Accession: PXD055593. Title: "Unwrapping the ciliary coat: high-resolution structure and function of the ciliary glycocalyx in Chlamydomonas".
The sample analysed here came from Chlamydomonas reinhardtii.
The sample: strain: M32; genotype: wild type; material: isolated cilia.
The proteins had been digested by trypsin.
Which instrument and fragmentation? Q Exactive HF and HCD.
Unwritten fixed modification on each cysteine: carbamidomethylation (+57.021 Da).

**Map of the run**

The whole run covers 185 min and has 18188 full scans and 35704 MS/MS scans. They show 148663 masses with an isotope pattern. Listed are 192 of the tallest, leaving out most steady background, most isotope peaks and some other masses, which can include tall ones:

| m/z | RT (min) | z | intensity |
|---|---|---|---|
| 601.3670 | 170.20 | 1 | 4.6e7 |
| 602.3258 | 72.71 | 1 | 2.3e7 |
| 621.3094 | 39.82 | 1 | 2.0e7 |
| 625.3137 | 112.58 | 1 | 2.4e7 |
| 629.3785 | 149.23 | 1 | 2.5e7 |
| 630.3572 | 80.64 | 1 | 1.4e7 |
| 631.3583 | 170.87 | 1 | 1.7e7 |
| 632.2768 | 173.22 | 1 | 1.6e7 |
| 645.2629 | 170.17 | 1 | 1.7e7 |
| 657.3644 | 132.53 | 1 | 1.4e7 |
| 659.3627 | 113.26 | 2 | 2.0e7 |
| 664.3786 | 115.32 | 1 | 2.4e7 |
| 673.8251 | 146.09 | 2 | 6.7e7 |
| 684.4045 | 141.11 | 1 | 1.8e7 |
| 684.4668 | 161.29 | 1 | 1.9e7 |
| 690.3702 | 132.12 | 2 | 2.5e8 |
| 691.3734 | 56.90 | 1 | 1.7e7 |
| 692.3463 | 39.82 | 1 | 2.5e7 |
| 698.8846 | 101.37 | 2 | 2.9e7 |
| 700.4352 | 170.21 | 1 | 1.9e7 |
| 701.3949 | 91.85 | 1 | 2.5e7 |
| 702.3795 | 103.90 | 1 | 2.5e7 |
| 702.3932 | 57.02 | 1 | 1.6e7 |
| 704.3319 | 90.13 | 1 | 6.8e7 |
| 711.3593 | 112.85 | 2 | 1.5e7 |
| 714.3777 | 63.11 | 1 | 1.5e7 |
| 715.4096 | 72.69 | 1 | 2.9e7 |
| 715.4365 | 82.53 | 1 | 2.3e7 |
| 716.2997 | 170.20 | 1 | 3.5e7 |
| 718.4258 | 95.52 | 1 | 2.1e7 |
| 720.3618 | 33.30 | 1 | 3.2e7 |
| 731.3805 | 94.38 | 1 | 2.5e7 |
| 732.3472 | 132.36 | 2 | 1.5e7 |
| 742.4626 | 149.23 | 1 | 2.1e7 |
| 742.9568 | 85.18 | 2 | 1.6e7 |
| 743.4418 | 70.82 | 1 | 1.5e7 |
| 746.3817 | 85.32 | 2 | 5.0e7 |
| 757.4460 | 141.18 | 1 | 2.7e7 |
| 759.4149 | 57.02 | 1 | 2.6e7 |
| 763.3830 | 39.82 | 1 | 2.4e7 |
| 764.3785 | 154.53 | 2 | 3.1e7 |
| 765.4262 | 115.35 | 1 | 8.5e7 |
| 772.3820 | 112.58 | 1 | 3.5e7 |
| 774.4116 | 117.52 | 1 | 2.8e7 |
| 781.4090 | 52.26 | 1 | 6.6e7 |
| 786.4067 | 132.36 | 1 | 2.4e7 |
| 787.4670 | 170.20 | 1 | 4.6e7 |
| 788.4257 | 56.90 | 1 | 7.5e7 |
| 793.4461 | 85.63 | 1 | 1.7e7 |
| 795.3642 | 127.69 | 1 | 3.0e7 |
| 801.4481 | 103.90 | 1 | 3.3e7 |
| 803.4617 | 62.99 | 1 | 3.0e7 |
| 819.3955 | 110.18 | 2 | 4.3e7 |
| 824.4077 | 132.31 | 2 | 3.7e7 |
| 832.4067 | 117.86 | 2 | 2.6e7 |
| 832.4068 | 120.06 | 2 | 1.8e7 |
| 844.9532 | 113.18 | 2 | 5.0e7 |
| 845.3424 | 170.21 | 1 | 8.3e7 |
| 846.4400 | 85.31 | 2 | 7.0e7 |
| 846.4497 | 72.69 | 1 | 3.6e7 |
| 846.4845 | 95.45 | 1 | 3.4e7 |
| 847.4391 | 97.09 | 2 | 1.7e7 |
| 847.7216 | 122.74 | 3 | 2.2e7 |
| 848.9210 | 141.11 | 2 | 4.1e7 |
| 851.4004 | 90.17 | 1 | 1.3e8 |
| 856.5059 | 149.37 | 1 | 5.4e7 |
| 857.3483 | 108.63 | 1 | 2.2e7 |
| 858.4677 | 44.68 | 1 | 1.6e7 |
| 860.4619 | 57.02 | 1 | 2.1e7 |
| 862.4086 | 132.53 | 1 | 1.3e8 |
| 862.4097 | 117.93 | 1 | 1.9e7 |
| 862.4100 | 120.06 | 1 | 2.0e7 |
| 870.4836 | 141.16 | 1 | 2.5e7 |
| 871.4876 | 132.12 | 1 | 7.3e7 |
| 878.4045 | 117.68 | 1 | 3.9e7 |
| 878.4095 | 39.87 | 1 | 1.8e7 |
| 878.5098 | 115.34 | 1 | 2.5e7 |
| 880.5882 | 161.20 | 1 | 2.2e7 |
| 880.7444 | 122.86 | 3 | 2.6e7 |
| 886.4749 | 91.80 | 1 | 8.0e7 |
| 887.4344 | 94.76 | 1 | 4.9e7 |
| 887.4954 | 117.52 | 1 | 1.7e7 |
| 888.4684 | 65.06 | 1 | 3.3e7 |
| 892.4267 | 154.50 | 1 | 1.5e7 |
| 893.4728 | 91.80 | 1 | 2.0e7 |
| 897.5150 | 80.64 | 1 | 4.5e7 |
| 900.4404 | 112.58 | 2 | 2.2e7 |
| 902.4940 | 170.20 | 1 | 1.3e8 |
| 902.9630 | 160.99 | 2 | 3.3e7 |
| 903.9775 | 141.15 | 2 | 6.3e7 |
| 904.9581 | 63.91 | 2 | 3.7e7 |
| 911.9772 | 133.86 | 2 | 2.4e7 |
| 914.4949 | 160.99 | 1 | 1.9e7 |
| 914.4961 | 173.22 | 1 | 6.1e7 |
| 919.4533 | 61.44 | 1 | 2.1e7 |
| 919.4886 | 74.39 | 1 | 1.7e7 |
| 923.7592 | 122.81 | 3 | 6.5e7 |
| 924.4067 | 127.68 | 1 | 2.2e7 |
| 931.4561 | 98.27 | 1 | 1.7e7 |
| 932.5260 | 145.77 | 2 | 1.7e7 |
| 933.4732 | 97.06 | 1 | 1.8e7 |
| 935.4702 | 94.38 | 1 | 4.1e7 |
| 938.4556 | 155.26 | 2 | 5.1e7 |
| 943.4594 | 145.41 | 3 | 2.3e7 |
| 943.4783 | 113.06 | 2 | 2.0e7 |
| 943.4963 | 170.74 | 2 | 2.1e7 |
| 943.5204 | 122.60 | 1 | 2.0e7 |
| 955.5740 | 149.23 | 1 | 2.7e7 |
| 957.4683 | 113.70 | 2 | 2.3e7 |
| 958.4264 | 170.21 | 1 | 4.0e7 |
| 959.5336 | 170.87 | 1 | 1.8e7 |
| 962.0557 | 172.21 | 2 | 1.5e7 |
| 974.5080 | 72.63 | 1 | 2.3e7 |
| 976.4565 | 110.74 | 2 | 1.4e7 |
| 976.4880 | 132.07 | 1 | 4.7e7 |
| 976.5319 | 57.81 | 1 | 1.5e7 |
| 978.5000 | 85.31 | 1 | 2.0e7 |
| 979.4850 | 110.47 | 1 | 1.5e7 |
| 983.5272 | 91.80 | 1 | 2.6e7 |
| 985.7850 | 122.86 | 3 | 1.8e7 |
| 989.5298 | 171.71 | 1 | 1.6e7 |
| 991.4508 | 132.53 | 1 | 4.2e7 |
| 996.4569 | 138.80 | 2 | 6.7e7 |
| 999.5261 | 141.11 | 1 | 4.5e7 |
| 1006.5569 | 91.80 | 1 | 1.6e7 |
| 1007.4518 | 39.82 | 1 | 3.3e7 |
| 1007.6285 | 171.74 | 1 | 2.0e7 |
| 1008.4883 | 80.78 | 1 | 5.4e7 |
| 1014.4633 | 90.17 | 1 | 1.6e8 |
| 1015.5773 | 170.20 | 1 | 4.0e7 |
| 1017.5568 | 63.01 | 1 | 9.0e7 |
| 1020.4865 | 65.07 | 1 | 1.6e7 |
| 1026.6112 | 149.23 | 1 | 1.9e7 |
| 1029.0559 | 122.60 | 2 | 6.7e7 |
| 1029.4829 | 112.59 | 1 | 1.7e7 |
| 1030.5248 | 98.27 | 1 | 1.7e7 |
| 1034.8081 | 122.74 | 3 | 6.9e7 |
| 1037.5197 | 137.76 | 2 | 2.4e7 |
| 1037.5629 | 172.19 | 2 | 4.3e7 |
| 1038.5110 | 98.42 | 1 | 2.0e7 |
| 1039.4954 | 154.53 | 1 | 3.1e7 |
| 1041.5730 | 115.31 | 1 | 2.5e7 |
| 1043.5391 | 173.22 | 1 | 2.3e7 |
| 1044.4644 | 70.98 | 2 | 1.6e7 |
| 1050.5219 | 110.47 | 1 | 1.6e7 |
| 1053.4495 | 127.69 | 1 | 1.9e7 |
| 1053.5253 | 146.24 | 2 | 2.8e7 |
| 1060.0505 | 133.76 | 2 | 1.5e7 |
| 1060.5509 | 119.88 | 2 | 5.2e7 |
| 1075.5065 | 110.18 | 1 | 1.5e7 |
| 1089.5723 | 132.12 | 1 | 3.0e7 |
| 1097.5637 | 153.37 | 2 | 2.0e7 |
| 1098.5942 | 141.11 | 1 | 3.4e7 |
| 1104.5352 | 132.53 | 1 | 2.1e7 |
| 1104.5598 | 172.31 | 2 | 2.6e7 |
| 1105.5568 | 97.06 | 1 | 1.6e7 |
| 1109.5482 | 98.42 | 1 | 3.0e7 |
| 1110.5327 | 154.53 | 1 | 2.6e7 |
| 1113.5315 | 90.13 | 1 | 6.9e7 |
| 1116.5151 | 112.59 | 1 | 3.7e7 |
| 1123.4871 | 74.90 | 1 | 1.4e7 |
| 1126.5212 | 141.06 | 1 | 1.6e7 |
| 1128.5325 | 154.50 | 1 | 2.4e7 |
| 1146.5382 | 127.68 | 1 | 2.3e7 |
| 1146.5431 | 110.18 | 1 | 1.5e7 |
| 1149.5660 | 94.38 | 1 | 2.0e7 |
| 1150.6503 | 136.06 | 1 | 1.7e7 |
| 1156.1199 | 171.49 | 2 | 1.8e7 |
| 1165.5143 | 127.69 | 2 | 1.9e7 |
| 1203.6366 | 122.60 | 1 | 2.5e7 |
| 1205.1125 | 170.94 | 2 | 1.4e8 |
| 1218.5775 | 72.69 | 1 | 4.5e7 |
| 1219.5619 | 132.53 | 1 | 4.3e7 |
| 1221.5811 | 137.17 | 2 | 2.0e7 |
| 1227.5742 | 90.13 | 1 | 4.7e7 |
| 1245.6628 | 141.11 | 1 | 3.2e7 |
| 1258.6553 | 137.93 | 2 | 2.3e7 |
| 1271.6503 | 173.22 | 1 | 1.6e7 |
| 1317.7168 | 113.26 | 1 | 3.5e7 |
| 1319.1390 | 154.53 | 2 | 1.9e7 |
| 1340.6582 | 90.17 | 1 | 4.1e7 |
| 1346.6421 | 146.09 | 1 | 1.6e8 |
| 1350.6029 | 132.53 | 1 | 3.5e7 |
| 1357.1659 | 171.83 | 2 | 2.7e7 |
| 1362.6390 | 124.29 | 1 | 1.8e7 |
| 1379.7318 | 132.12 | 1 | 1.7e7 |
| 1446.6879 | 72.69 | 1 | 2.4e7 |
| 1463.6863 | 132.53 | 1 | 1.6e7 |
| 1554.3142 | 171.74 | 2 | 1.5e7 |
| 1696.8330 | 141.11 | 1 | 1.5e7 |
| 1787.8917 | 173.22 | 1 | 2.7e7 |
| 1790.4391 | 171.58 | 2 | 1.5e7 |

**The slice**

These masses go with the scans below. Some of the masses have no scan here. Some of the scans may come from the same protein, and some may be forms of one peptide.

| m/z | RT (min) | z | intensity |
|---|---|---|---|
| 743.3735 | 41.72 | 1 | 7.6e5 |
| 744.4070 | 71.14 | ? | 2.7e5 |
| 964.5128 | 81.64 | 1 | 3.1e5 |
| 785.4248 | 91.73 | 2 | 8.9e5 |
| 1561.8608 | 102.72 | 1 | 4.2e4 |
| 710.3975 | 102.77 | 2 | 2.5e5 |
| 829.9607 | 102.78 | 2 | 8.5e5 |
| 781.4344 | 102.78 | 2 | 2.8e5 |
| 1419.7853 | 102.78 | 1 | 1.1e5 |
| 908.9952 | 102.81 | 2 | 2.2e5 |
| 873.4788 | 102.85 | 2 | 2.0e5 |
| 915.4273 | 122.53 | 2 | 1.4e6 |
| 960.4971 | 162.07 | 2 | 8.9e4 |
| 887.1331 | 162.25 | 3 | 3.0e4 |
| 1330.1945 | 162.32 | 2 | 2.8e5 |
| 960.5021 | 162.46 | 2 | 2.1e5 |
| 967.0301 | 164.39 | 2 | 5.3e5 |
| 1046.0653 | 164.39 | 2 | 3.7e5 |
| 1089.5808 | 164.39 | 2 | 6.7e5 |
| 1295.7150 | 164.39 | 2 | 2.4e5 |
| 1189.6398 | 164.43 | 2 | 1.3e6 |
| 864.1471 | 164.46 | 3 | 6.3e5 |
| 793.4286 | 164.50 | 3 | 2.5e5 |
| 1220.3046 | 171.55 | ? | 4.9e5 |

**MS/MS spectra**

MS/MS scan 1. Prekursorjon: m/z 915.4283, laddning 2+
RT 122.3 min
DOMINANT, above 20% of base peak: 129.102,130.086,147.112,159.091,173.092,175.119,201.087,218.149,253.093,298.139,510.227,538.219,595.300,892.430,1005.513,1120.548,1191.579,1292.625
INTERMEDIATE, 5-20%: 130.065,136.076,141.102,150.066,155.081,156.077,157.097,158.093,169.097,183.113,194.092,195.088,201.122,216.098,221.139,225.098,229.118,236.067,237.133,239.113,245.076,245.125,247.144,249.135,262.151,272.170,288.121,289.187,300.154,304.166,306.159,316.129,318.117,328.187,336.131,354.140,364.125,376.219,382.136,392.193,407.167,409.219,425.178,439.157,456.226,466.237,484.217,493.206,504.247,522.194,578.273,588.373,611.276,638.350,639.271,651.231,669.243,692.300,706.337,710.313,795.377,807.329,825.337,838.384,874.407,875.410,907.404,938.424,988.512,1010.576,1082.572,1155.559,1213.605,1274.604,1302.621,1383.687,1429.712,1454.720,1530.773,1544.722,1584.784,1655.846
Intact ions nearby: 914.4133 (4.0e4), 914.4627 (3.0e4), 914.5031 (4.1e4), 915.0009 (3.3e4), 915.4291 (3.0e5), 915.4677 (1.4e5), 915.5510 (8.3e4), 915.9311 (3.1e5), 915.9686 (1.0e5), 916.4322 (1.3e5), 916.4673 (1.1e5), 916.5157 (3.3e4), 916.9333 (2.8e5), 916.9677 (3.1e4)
Peaks accounted for: 175.119: y1 +R, 262.151: y2 +S, 409.219: y3 +F, 595.300: y4 +W, 795.377: y6 +AE, 892.430: y7 +P, 1005.513: y8 +I, 1120.548: y9 +D, 1191.579: y10 +A, 1292.625: y11 +T, 1544.722: y13 +DH, 157.097: b2 +GV, 538.219: b5 +EDH, 639.271: b6 +T, 710.313: b7 +A, 825.337: b8 +D, 938.424: b9 +I, 158.093: y1-17, 245.125: y2-17, 392.193: y3-17, 578.273: y4-17, 706.337: y5-18, 875.410: y7-17, 1274.604: y11-18, 692.300: b7-18, 807.329: b8-18, 129.102: a2, 510.227: a5, 611.276: a6, 141.102: int PA-28, 155.081: int TA-18, 169.097: int PA, 173.092: int TA, 201.087: int AE, 201.122: int VE-28, 225.098: int DH-28, 229.118: int VE, 239.113: int HT, 245.076: int ED, 253.093: int DH, 288.121: int TAD, 298.139: int PAE, 300.154: int ADI, 316.129: int EW, 336.131: int DHT-18, 354.140: int DHT, 364.125: int EDH-18, 382.136: int EDH, 425.178: int DHTA, 484.217: int PAEW, 159.091: immonium W
Sequence: GVEDHTADIPAEWFSR, 99%
From: 5-methyltetrahydropteroyltriglutamate--homocysteine S-methyltransferase (CHLRE_03g180750v5, A8JH37)

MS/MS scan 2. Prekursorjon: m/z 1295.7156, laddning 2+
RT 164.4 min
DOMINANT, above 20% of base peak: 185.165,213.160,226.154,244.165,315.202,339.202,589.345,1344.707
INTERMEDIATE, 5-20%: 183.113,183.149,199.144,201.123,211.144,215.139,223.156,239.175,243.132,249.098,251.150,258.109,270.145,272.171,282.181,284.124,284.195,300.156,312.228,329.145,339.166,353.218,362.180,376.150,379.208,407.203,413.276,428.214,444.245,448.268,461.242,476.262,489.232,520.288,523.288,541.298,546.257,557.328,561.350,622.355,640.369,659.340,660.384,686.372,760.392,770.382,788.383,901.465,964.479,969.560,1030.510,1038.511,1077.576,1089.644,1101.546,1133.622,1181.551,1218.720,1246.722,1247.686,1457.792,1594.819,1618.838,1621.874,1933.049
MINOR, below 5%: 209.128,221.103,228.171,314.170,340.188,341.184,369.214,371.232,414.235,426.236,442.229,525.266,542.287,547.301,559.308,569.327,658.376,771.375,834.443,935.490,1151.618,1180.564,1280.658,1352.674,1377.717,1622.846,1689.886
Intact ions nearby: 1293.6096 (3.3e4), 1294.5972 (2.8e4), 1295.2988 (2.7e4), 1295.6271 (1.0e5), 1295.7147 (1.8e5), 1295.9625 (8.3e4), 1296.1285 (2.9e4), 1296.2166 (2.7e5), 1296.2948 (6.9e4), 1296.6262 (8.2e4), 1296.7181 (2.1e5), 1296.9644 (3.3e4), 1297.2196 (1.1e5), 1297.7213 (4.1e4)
Peaks accounted for: 244.165: y2 +PK, 315.202: y3 +A, 444.245: y4 +E, 557.328: y5 +L, 686.372: y6 +E, 969.560: y9 +LGL, 1344.707: y12 +PYD, 1457.792: y13 +L, 1933.049: y17, 213.160: b2 +LV, 312.228: b3 +V, 413.276: b4 +T, 658.376: b7 +SSA, 1133.622: b11, 1246.722: b12 +L, 226.154: y2-18, 426.236: y4-18, 569.327: b6-18, 640.369: b7-18, 185.165: a2, 1218.720: a12, 183.113: int VT-18, 183.149: int PL-28, 199.144: int VV, 201.123: int VT, 211.144: int PL, 215.139: int LE-28, 223.156: int HL-28, 243.132: int LE, 251.150: int HL, 282.181: int APL, 284.195: int LGL, 300.156: int GLE, 314.170: int LEA, 339.202: int PLQ, 369.214: int SAPL, 376.150: int PYD, 379.208: int LQH, 476.262: int PLQH, 489.232: int LPYD, 546.257: int PYDLG, 589.345: int PLQHL, 659.340: int PYDLGL
Sequence: LVVTSSAPLQHLPYDLGLELEAPK, 99%
From: 5-methyltetrahydropteroyltriglutamate--homocysteine S-methyltransferase (CHLRE_03g180750v5, A8JH37)

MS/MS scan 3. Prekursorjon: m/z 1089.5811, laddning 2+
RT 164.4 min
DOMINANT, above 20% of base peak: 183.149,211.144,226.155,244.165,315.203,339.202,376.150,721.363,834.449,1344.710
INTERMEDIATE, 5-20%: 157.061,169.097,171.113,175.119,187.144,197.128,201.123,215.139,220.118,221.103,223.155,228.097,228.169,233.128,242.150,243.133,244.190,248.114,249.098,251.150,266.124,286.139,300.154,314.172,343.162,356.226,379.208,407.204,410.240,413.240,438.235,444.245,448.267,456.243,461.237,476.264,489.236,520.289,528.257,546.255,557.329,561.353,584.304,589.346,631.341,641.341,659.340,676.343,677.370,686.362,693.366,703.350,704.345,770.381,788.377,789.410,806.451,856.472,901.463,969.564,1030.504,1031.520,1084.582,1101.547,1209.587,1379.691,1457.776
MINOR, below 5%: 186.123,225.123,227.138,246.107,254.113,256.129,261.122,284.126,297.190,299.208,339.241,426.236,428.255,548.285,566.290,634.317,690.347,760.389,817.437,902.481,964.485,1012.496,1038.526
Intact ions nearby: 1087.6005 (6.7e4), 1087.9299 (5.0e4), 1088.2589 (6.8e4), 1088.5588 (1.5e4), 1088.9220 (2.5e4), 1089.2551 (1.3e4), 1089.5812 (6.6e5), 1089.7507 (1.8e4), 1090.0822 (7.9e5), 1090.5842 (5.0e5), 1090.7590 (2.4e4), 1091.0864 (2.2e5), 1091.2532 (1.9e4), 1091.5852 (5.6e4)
Compared with scan 2, the neutral mass is about 412.27 Da lighter. The two peak together, so the shorter may have broken off the longer in the ion source. Recurring here: that scan's y2, y3, y4, y5, y6, y9, y12 and y13. Moved by the same mass: scan 2's b7 to 246.107 (b3 here), b11 to 721.363 (b7 here), b12 to 834.449 (b8 here).
Peaks accounted for: 244.165: y2 +PK, 315.203: y3 +A, 444.245: y4 +E, 557.329: y5 +L, 686.362: y6 +E, 856.472: y8 +GL, 969.564: y9 +L, 1084.582: y10 +D, 1344.710: y12 +PY, 1457.776: y13 +L, 246.107: b3 +SSA, 343.162: b4 +P, 456.243: b5 +L, 584.304: b6 +Q, 721.363: b7 +H, 834.449: b8 +L, 1209.587: b11 +PYD, 1379.691: b13 +LG, 690.347: b13^2+, 226.155: y2-18, 227.138: y2-17, 297.190: y3-18, 426.236: y4-18, 789.410: y14-17^2+, 157.061: b2-18, 228.097: b3-18, 438.235: b5-18, 566.290: b6-18, 703.350: b7-18, 704.345: b7-17, 693.366: a7, 806.451: a8, 256.129: int SAP, 286.139: int DLG, 300.154: int GLE, 314.172: int LEA, 339.202: int PLQ, 376.150: int PYD, 379.208: int LQH, 410.240: int APLQ, 413.240: int LGLE, 476.264: int PLQH, 489.236: int LPYD, 546.255: int PYDLG, 589.346: int PLQHL, 659.340: int PYDLGL
Sequence: SSAPLQHLPYDLGLELEAPK, 99%
From: 5-methyltetrahydropteroyltriglutamate--homocysteine S-methyltransferase (CHLRE_03g180750v5, A8JH37)

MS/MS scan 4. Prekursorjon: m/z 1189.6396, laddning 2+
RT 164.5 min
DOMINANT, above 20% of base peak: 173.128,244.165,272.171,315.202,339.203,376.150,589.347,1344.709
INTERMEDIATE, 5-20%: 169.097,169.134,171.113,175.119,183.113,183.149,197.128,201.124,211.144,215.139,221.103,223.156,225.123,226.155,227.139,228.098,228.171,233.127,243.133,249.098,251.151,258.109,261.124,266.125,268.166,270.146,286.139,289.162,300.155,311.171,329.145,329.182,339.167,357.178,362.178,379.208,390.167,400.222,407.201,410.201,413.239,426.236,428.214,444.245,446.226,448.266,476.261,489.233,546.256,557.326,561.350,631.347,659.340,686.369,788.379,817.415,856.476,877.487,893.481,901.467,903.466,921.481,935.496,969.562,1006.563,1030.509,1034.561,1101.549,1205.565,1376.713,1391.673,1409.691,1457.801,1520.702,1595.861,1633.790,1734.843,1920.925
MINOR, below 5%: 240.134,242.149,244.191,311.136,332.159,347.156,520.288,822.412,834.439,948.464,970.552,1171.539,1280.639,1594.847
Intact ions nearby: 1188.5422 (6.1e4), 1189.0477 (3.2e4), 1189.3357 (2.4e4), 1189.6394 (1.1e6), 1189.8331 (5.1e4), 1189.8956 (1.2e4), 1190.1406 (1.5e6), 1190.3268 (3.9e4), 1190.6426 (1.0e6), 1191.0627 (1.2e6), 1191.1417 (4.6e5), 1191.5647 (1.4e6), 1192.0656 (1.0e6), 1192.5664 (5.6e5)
Relative to scan 3, this peptide measures about 200.12 Da heavier. Shared peaks include that scan's y3, y4, y5, y6, y8, y9, y12 and y13. Shifted by that mass: scan 3's b3 to 446.226 (b5 here), b7 to 921.481 (b9 here), b8 to 1034.561 (b10 here), b11 to 1409.691 (b13 here).
Peaks accounted for: 244.165: y2 +PK, 315.202: y3 +A, 444.245: y4 +E, 557.326: y5 +L, 686.369: y6 +E, 856.476: y8 +GL, 969.562: y9 +L, 1344.709: y12 +PYD, 1457.801: y13 +L, 1594.847: y14 +H, 201.124: b2 +VT, 446.226: b5 +SSA, 921.481: b9, 1034.561: b10 +L, 1409.691: b13 +PYD, 226.155: y2-18, 227.139: y2-17, 426.236: y4-18, 183.113: b2-18, 270.146: b3-18, 357.178: b4-18, 428.214: b5-18, 903.466: b9-18, 173.128: a2, 893.481: a9, 1006.563: a10, 286.139: int DLG, 300.155: int GLE, 339.203: int PLQ, 347.156: int TSSA, 376.150: int PYD, 379.208: int LQH, 413.239: int LGLE, 476.261: int PLQH, 489.233: int LPYD, 546.256: int PYDLG, 589.347: int PLQHL, 659.340: int PYDLGL, 1595.861: y14 iso1
Sequence: VTSSAPLQHLPYDLGLELEAPK, 99%
From: 5-methyltetrahydropteroyltriglutamate--homocysteine S-methyltransferase (CHLRE_03g180750v5, A8JH37)

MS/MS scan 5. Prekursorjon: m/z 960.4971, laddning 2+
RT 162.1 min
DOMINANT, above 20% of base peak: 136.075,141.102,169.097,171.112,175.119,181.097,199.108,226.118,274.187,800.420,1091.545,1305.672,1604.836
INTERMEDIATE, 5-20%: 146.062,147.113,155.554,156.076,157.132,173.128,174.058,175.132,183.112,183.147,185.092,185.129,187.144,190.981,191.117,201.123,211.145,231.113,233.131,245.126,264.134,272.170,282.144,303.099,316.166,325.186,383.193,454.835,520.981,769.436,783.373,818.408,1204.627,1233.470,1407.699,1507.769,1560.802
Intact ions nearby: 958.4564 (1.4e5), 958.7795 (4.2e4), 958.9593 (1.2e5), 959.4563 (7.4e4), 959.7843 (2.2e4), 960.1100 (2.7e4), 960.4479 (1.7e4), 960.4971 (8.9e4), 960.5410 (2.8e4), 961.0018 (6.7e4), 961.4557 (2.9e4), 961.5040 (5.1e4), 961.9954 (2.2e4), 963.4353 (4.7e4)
Peaks accounted for: 175.119: y1 +R, 274.187: y2 +V, 800.420: y7, 1091.545: y10 +GSF, 1204.627: y11 +I, 1305.672: y12 +T, 1507.769: y14 +TT, 1604.836: y15 +P, 169.097: b2 +PA, 316.166: b3 +F, 141.102: a2, 171.112: int IG, 181.097: int PT-18, 199.108: int PT, 226.118: int PQ, 245.126: int FP
Sequence: PAFPTTTIGSFPQTAEVR, 99%
From: 5-methyltetrahydropteroyltriglutamate--homocysteine S-methyltransferase (CHLRE_03g180750v5, A8JH37)

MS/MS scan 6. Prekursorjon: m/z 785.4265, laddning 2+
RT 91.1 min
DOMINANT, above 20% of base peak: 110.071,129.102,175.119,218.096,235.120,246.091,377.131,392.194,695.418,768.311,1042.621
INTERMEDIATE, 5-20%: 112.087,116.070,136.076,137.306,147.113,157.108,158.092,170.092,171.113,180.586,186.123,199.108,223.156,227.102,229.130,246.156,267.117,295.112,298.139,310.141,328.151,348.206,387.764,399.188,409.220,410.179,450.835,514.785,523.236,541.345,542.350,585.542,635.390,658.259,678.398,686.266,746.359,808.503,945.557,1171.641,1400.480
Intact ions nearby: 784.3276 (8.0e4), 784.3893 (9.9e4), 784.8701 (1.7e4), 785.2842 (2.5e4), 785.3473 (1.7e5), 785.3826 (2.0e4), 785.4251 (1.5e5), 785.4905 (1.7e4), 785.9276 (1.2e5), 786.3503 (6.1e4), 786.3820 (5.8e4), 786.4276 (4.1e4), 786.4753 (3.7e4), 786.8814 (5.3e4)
Peaks accounted for: 175.119: y1 +R, 246.156: y2 +A, 695.418: y7, 808.503: y8 +L, 945.557: y9 +H, 1042.621: y10 +P, 199.108: b2 +TP, 328.151: b3 +E, 399.188: b4 +A, 157.108: y1-18, 158.092: y1-17, 229.130: y2-17, 678.398: y7-17, 310.141: b3-18, 171.113: a2, 227.102: int PE, 235.120: int PH, 298.139: int PEA, 110.071: immonium H, 112.087: immonium R-17
Sequence: TPEAEPHLPPALAAR, 99%
From: 5-methyltetrahydropteroyltriglutamate--homocysteine S-methyltransferase (CHLRE_03g180750v5, A8JH37)

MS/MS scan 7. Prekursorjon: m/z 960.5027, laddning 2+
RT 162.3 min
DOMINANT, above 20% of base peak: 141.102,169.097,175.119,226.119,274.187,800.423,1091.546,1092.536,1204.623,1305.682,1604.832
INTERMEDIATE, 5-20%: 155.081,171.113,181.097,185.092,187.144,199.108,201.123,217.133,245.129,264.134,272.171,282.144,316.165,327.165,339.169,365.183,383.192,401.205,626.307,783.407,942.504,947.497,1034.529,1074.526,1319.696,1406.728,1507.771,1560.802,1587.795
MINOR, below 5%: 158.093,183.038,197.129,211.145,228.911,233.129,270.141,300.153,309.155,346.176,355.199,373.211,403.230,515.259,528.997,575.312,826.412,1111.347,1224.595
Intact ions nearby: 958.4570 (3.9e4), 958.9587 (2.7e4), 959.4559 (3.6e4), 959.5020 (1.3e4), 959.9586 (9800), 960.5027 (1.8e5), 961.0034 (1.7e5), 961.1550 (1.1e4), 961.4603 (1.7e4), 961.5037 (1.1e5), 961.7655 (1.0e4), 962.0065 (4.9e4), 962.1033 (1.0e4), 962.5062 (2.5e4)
Same precursor as scan 5 and at about the same time. Recurring here: scan 5's y1, y2, y7, y10, y11, y12, y14 and y15.
Peaks accounted for: 175.119: y1 +R, 274.187: y2 +V, 403.230: y3 +E, 575.312: y5 +TA, 800.423: y7 +PQ, 947.497: y8 +F, 1034.529: y9 +S, 1091.546: y10 +G, 1204.623: y11 +I, 1305.682: y12 +T, 1406.728: y13 +T, 1507.771: y14 +T, 1604.832: y15 +P, 169.097: b2 +PA, 316.165: b3 +F, 158.093: y1-17, 783.407: y7-17, 1074.526: y10-17, 1587.795: y15-17, 141.102: a2, 171.113: int IG, 181.097: int PT-18, 199.108: int PT, 217.133: int FP-28, 226.119: int PQ, 245.129: int FP, 282.144: int PTT-18, 300.153: int PTT, 309.155: int PQT-18, 327.165: int PQT, 346.176: int FPT, 401.205: int PTTT
Sequence: PAFPTTTIGSFPQTAEVR, 99%
From: 5-methyltetrahydropteroyltriglutamate--homocysteine S-methyltransferase (CHLRE_03g180750v5, A8JH37)

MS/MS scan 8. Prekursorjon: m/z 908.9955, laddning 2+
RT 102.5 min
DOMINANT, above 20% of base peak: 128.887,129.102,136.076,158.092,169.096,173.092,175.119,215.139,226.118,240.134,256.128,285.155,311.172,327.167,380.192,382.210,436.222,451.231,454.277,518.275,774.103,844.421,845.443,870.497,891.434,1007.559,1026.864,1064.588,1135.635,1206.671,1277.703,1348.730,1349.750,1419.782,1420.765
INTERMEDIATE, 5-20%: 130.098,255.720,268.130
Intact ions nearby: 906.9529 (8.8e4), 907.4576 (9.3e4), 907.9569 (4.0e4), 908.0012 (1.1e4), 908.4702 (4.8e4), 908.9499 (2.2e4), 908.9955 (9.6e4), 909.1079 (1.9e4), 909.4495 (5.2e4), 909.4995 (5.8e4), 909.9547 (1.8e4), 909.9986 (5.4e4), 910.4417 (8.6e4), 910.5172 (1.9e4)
Peaks accounted for: 175.119: y1 +R, 1007.559: y9, 1064.588: y10 +G, 1135.635: y11 +A, 1206.671: y12 +A, 1277.703: y13 +A, 1348.730: y14 +A, 1419.782: y15 +A, 256.128: b3 +ASP, 327.167: b4 +A, 158.092: y1-17, 380.192: b5-18, 451.231: b6-18, 240.134: int PAA, 285.155: int AAAA, 311.172: int PAAA, 382.210: int PAAAA
Sequence: ASPAAAAAAAGHGAVVQLQR, 99%
From: 5-methyltetrahydropteroyltriglutamate--homocysteine S-methyltransferase (CHLRE_03g180750v5, A8JH37)

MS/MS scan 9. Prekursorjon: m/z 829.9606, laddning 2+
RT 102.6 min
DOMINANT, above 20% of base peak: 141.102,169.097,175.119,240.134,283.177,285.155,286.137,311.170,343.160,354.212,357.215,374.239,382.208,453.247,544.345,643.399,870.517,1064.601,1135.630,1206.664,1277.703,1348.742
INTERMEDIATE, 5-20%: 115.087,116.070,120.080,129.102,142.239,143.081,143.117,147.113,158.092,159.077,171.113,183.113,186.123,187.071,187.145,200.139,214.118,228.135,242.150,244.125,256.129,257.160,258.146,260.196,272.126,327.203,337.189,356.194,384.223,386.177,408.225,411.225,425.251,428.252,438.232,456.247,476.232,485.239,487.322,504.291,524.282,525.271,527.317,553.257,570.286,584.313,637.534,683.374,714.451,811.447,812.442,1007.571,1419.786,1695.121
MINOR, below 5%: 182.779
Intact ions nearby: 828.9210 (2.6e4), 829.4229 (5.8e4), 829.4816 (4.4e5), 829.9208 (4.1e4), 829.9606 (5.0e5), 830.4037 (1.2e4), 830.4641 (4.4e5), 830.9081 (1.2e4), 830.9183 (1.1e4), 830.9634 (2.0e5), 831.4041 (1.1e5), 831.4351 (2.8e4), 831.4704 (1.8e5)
Relative to scan 8, the neutral mass is about 158.07 Da lighter. Shared peaks include scan 8's y1, y9, y10, y11, y12, y13, y14 and y15. Moved by the same mass: that scan's b4 to 169.097 (b2 here).
Peaks accounted for: 175.119: y1 +R, 870.517: y8, 1007.571: y9 +H, 504.291: y9^2+, 1064.601: y10 +G, 1135.630: y11 +A, 1206.664: y12 +A, 1277.703: y13 +A, 1348.742: y14 +A, 1419.786: y15 +A, 169.097: b2 +PA, 240.134: b3 +A, 311.170: b4 +A, 382.208: b5 +A, 453.247: b6 +A, 524.282: b7 +A, 158.092: y1-17, 141.102: a2, 283.177: a4, 354.212: a5, 425.251: a6, 115.087: int AA-28, 143.081: int AA, 143.117: int AV-28, 171.113: int AV, 200.139: int VQ-28, 214.118: int AAA, 228.135: int VQ, 242.150: int QL, 285.155: int AAAA, 327.203: int VVQ
Sequence: PAAAAAAAGHGAVVQLQR, 99%
From: 5-methyltetrahydropteroyltriglutamate--homocysteine S-methyltransferase (CHLRE_03g180750v5, A8JH37)

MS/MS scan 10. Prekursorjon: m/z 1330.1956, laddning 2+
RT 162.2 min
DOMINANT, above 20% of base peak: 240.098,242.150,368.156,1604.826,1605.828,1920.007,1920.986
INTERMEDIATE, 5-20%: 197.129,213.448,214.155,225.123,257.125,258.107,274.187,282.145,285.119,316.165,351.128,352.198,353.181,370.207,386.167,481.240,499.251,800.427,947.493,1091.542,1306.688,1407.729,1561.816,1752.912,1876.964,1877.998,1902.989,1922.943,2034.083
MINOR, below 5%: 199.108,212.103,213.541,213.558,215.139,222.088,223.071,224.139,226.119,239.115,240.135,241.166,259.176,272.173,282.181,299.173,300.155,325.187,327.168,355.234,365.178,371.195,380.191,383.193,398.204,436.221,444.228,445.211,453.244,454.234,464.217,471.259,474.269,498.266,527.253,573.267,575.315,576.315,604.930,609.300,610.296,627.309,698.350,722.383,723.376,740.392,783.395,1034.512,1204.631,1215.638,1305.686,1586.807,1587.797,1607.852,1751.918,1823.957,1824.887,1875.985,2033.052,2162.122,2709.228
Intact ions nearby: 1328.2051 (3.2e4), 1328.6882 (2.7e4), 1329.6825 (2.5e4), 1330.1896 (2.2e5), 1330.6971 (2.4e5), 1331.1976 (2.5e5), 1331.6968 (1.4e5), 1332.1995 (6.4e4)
Compared with scan 7, the neutral mass is about 739.39 Da heavier. Recurring here: scan 7's y2, y5, y7, y8, y10, y11, y12 and y15.
Peaks accounted for: 274.187: y2 +VR, 474.269: y4 +AE, 575.315: y5 +T, 800.427: y7 +PQ, 947.493: y8 +F, 1091.542: y10 +GS, 1204.631: y11 +I, 1305.686: y12 +T, 1604.826: y15 +PTT, 2033.052: y19, 258.107: b2 +EQ, 386.167: b3 +Q, 499.251: b4 +L, 627.309: b5 +Q, 740.392: b6 +L, 783.395: y7-17, 1586.807: y15-18, 1587.797: y15-17, 240.098: b2-18, 368.156: b3-18, 481.240: b4-18, 609.300: b5-18, 722.383: b6-18, 1607.852: b15-18, 471.259: a4, 282.145: int PTT-18, 282.181: int LPA, 300.155: int PTT, 316.165: int PAF, 327.168: int PQT, 355.234: int LQL, 370.207: int QQL, 398.204: int PQTA, 498.266: int QQLQ, 1306.688: y12 iso1
Sequence: EQQLQLPAFPTTTIGSFPQTAEVR, 99%
From: 5-methyltetrahydropteroyltriglutamate--homocysteine S-methyltransferase (CHLRE_03g180750v5, A8JH37)

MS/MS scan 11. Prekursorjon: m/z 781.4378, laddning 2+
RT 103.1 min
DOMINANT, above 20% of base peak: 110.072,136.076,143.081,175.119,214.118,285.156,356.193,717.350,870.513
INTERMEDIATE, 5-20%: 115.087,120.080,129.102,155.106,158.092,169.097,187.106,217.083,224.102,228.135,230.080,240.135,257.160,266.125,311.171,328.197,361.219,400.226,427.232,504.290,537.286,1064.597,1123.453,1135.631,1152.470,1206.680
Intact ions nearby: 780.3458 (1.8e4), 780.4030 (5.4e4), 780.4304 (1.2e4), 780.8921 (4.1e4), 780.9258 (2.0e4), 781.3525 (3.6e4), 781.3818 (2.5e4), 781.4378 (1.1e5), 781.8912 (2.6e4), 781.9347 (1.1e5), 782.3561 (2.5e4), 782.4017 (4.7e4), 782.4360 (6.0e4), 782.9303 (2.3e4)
Against scan 9, this peptide measures about 97.05 Da lighter. The two peak together, so the shorter may have broken off the longer in the ion source. Recurring here: scan 9's y1, y8, y9^2+, y10, y11 and y12. Shifted by that mass: that scan's b4 to 214.118 (b3 here), b5 to 285.156 (b4 here), b6 to 356.193 (b5 here), b7 to 427.232 (b6 here).
Peaks accounted for: 175.119: y1 +R, 870.513: y8, 504.290: y9^2+ +H, 1064.597: y10 +G, 1135.631: y11 +A, 1206.680: y12 +A, 143.081: b2 +AA, 214.118: b3 +A, 285.156: b4 +A, 356.193: b5 +A, 427.232: b6 +A, 158.092: y1-17, 115.087: a2, 257.160: a4, 328.197: a5, 228.135: int VQ, 266.125: int AGH, 110.072: immonium H
Sequence: AAAAAAAGHGAVVQLQR, 99%
From: 5-methyltetrahydropteroyltriglutamate--homocysteine S-methyltransferase (CHLRE_03g180750v5, A8JH37)

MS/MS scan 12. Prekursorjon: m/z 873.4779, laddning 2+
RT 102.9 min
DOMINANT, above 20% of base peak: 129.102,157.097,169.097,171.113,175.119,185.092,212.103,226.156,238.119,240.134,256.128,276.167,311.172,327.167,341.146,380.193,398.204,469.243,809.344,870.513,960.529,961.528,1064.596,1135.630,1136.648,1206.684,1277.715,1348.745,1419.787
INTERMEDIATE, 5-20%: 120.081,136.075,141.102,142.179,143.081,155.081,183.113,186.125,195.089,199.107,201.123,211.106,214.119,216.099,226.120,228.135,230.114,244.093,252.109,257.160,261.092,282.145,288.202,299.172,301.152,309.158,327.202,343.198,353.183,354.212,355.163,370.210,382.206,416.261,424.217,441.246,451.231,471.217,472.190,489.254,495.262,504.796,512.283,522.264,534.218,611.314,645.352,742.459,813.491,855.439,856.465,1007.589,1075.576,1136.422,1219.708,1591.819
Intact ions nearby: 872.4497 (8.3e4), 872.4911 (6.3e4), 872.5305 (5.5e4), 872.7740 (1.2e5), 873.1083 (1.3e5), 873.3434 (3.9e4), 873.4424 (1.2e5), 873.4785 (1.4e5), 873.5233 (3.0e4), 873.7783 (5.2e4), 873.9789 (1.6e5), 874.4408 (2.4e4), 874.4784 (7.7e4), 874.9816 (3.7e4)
Relative to scan 8, the neutral mass is about 71.04 Da lighter. The peaks in common include scan 8's y1, y10, y11, y12, y13, y14 and y15. Moved by the same mass: that scan's b3 to 185.092 (b2 here), b4 to 256.128 (b3 here).
Peaks accounted for: 175.119: y1 +R, 416.261: y3 +LQ, 742.459: y6 +VVQ, 813.491: y7 +A, 870.513: y8 +G, 1007.589: y9 +H, 1064.596: y10 +G, 1135.630: y11 +A, 1206.684: y12 +A, 1277.715: y13 +A, 1348.745: y14 +A, 1419.787: y15 +A, 185.092: b2 +SP, 256.128: b3 +A, 327.167: b4 +A, 398.204: b5 +A, 469.243: b6 +A, 611.314: b8 +AA, 238.119: b3-18, 309.158: b4-18, 380.193: b5-18, 451.231: b6-18, 522.264: b7-18, 157.097: a2, 228.135: a3, 299.172: a4, 370.210: a5, 441.246: a6, 141.102: int PA-28, 143.081: int AA, 169.097: int PA, 171.113: int AV, 195.089: int GH, 214.119: int AAA, 240.134: int PAA, 252.109: int GHG, 311.172: int PAAA, 327.202: int VVQ, 382.206: int PAAAA
Sequence: SPAAAAAAAGHGAVVQLQR, 99%
From: 5-methyltetrahydropteroyltriglutamate--homocysteine S-methyltransferase (CHLRE_03g180750v5, A8JH37)

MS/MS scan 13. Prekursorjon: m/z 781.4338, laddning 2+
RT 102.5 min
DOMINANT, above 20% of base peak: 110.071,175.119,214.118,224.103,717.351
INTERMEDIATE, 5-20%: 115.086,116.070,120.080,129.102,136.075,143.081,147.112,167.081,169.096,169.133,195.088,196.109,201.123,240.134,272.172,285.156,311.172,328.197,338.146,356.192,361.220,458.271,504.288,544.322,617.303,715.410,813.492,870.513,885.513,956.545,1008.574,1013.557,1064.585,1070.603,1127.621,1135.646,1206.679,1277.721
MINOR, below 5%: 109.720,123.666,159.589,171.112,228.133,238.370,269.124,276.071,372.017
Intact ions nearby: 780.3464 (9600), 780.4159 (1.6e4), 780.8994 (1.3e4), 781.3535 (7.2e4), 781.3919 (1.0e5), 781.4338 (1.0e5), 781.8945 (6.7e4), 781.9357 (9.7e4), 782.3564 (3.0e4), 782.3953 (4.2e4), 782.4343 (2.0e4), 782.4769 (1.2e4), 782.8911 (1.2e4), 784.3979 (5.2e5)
Same precursor as scan 11. Recurring here: that scan's b4, b5, y1, y8, y9^2+, y10, y11 and y12.
Peaks accounted for: 175.119: y1 +R, 544.322: y4 +QLQ, 813.492: y7 +AVV, 870.513: y8 +G, 504.288: y9^2+ +H, 1064.585: y10 +G, 1135.646: y11 +A, 1206.679: y12 +A, 1277.721: y13 +A, 143.081: b2 +AA, 214.118: b3 +A, 285.156: b4 +A, 356.192: b5 +A, 196.109: b3-18, 115.086: a2, 328.197: a5, 228.133: int GAV, 110.071: immonium H
Sequence: AAAAAAAGHGAVVQLQR, 99%
From: 5-methyltetrahydropteroyltriglutamate--homocysteine S-methyltransferase (CHLRE_03g180750v5, A8JH37)

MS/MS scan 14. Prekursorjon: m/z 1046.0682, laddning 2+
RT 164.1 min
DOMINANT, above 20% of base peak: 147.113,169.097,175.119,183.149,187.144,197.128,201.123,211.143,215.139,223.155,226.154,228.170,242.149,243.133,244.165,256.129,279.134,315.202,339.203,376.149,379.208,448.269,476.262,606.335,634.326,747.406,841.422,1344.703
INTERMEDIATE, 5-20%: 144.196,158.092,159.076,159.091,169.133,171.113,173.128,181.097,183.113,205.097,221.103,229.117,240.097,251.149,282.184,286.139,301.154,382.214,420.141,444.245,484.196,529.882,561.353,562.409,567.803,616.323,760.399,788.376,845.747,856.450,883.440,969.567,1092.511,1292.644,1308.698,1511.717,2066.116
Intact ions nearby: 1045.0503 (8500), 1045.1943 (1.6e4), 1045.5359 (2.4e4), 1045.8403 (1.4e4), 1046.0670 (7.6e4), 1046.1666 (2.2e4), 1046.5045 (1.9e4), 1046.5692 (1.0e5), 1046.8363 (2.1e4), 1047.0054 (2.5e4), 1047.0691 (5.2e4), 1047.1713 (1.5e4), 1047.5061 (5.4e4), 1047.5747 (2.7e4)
Relative to scan 3, the neutral mass is about 87.03 Da lighter. The two peak together, so the shorter may have broken off the longer in the ion source. Shared peaks include that scan's y2, y3, y4, y9 and y12. Moved by the same mass: that scan's b3 to 159.076 (b2 here), b4 to 256.129 (b3 here), b7 to 634.326 (b6 here), b8 to 747.406 (b7 here).
Peaks accounted for: 147.113: y1 +K, 244.165: y2 +P, 315.202: y3 +A, 444.245: y4 +E, 969.567: y9, 1344.703: y12 +PYD, 159.076: b2 +SA, 256.129: b3 +P, 634.326: b6 +LQH, 747.406: b7 +L, 226.154: y2-18, 616.323: b6-18, 606.335: a6, 286.139: int DLG, 339.203: int PLQ, 376.149: int PYD, 379.208: int LQH, 476.262: int PLQH
Sequence: SAPLQHLPYDLGLELEAPK, 99%
From: 5-methyltetrahydropteroyltriglutamate--homocysteine S-methyltransferase (CHLRE_03g180750v5, A8JH37)

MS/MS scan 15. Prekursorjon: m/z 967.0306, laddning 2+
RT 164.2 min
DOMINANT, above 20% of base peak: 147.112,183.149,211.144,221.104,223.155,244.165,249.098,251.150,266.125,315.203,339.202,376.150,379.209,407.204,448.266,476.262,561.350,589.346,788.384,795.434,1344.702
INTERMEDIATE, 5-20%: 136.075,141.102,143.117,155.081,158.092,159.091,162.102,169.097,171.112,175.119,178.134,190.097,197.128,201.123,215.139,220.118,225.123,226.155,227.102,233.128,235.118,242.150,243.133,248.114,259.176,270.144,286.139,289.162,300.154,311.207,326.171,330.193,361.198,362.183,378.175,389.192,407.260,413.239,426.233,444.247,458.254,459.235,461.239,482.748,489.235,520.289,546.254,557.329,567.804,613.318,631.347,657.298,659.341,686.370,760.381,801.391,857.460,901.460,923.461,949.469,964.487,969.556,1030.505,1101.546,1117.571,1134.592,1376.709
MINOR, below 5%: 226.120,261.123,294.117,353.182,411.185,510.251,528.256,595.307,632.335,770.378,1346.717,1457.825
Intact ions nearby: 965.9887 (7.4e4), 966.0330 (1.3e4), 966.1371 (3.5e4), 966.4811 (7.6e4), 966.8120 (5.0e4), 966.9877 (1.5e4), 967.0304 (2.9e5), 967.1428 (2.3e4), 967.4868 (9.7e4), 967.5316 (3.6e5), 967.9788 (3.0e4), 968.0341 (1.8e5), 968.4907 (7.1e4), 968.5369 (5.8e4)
Relative to scan 14, this peptide measures about 158.08 Da lighter. The two peak together, so the shorter may have broken off the longer in the ion source. Recurring here: scan 14's y1, y2, y3, y4, y9 and y12. Moved by the same mass: scan 14's b6 to 476.262 (b4 here).
Peaks accounted for: 147.112: y1 +K, 244.165: y2 +P, 315.203: y3 +A, 444.247: y4 +E, 557.329: y5 +L, 686.370: y6 +E, 969.556: y9 +LGL, 1344.702: y12 +PYD, 211.144: b2 +PL, 339.202: b3 +Q, 476.262: b4 +H, 589.346: b5 +L, 964.487: b8 +PYD, 482.748: b8^2+, 1134.592: b10 +LG, 567.804: b10^2+, 1376.709: b12 +LE, 226.155: y2-18, 426.233: y4-18, 458.254: b4-18, 459.235: b4-17, 1117.571: b10-17, 183.149: a2, 311.207: a3, 448.266: a4, 561.350: a5, 286.139: int DLG, 300.154: int GLE, 376.150: int PYD, 379.209: int LQH, 413.239: int LGLE, 489.235: int LPYD, 546.254: int PYDLG, 659.341: int PYDLGL, 136.075: immonium Y
Sequence: PLQHLPYDLGLELEAPK, 99%
From: 5-methyltetrahydropteroyltriglutamate--homocysteine S-methyltransferase (CHLRE_03g180750v5, A8JH37)

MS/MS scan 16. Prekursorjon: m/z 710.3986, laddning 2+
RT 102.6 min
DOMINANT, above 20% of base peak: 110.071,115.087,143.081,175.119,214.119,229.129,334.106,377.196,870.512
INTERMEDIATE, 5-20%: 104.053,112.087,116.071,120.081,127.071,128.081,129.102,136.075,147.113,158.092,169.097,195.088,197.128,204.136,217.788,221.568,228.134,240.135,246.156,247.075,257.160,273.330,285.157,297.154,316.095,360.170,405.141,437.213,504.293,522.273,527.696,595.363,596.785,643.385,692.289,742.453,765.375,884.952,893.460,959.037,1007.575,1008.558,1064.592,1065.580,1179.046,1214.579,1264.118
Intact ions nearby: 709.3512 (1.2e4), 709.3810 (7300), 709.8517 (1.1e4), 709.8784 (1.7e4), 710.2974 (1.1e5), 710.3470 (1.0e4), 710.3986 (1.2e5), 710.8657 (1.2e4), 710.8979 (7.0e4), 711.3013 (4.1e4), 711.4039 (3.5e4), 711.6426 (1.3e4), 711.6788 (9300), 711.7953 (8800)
Compared with scan 13, the neutral mass is about 142.07 Da lighter. The two peak together, so the shorter may have broken off the longer in the ion source. The peaks in common include scan 13's b2, b3, b4, y1, y8, y9^2+ and y10.
Peaks accounted for: 175.119: y1 +R, 643.385: y5, 742.453: y6 +V, 870.512: y8 +GA, 1007.575: y9 +H, 504.293: y9^2+, 1064.592: y10 +G, 143.081: b2 +AA, 214.119: b3 +A, 285.157: b4 +A, 158.092: y1-17, 115.087: a2, 257.160: a4, 195.088: int GH, 228.134: int VQ, 110.071: immonium H, 112.087: immonium R-17
Sequence: AAAAAGHGAVVQLQR, 99%
From: 5-methyltetrahydropteroyltriglutamate--homocysteine S-methyltransferase (CHLRE_03g180750v5, A8JH37)

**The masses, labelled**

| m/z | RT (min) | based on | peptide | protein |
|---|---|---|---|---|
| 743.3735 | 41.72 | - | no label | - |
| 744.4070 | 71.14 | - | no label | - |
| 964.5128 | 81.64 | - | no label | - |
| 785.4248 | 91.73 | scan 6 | TPEAEPHLPPALAAR | 5-methyltetrahydropteroyltriglutamate--homocysteine S-methyltransferase (A8JH37) |
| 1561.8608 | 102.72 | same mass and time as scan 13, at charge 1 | AAAAAAAGHGAVVQLQR | 5-methyltetrahydropteroyltriglutamate--homocysteine S-methyltransferase (A8JH37) |
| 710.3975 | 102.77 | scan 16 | AAAAAGHGAVVQLQR | 5-methyltetrahydropteroyltriglutamate--homocysteine S-methyltransferase (A8JH37) |
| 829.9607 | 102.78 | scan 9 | PAAAAAAAGHGAVVQLQR | 5-methyltetrahydropteroyltriglutamate--homocysteine S-methyltransferase (A8JH37) |
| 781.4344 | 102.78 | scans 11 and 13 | AAAAAAAGHGAVVQLQR | 5-methyltetrahydropteroyltriglutamate--homocysteine S-methyltransferase (A8JH37) |
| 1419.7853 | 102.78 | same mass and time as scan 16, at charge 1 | AAAAAGHGAVVQLQR | 5-methyltetrahydropteroyltriglutamate--homocysteine S-methyltransferase (A8JH37) |
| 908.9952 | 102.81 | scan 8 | ASPAAAAAAAGHGAVVQLQR | 5-methyltetrahydropteroyltriglutamate--homocysteine S-methyltransferase (A8JH37) |
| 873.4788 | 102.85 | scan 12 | SPAAAAAAAGHGAVVQLQR | 5-methyltetrahydropteroyltriglutamate--homocysteine S-methyltransferase (A8JH37) |
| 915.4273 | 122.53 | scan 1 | GVEDHTADIPAEWFSR | 5-methyltetrahydropteroyltriglutamate--homocysteine S-methyltransferase (A8JH37) |
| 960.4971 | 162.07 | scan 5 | PAFPTTTIGSFPQTAEVR | 5-methyltetrahydropteroyltriglutamate--homocysteine S-methyltransferase (A8JH37) |
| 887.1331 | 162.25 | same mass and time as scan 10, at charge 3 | EQQLQLPAFPTTTIGSFPQTAEVR | 5-methyltetrahydropteroyltriglutamate--homocysteine S-methyltransferase (A8JH37) |
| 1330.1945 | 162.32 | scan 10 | EQQLQLPAFPTTTIGSFPQTAEVR | 5-methyltetrahydropteroyltriglutamate--homocysteine S-methyltransferase (A8JH37) |
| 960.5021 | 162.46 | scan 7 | PAFPTTTIGSFPQTAEVR | 5-methyltetrahydropteroyltriglutamate--homocysteine S-methyltransferase (A8JH37) |
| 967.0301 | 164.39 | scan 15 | PLQHLPYDLGLELEAPK | 5-methyltetrahydropteroyltriglutamate--homocysteine S-methyltransferase (A8JH37) |
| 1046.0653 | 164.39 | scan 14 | SAPLQHLPYDLGLELEAPK | 5-methyltetrahydropteroyltriglutamate--homocysteine S-methyltransferase (A8JH37) |
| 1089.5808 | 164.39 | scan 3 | SSAPLQHLPYDLGLELEAPK | 5-methyltetrahydropteroyltriglutamate--homocysteine S-methyltransferase (A8JH37) |
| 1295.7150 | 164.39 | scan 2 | LVVTSSAPLQHLPYDLGLELEAPK | 5-methyltetrahydropteroyltriglutamate--homocysteine S-methyltransferase (A8JH37) |
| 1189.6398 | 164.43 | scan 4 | VTSSAPLQHLPYDLGLELEAPK | 5-methyltetrahydropteroyltriglutamate--homocysteine S-methyltransferase (A8JH37) |
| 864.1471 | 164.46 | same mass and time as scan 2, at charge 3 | LVVTSSAPLQHLPYDLGLELEAPK | 5-methyltetrahydropteroyltriglutamate--homocysteine S-methyltransferase (A8JH37) |
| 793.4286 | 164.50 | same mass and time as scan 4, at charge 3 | VTSSAPLQHLPYDLGLELEAPK | 5-methyltetrahydropteroyltriglutamate--homocysteine S-methyltransferase (A8JH37) |
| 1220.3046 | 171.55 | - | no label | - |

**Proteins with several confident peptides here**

- Scans 1, 2, 3, 4, 5, 6, 7, 8, 9, 10, 11, 12, 13, 14, 15 and 16: 14 peptides of 5-methyltetrahydropteroyltriglutamate--homocysteine S-methyltransferase (CHLRE_03g180750v5, A8JH37). These scans cover residues 331-369, 388-407, 413-428 and 437-460 of its 815 residues.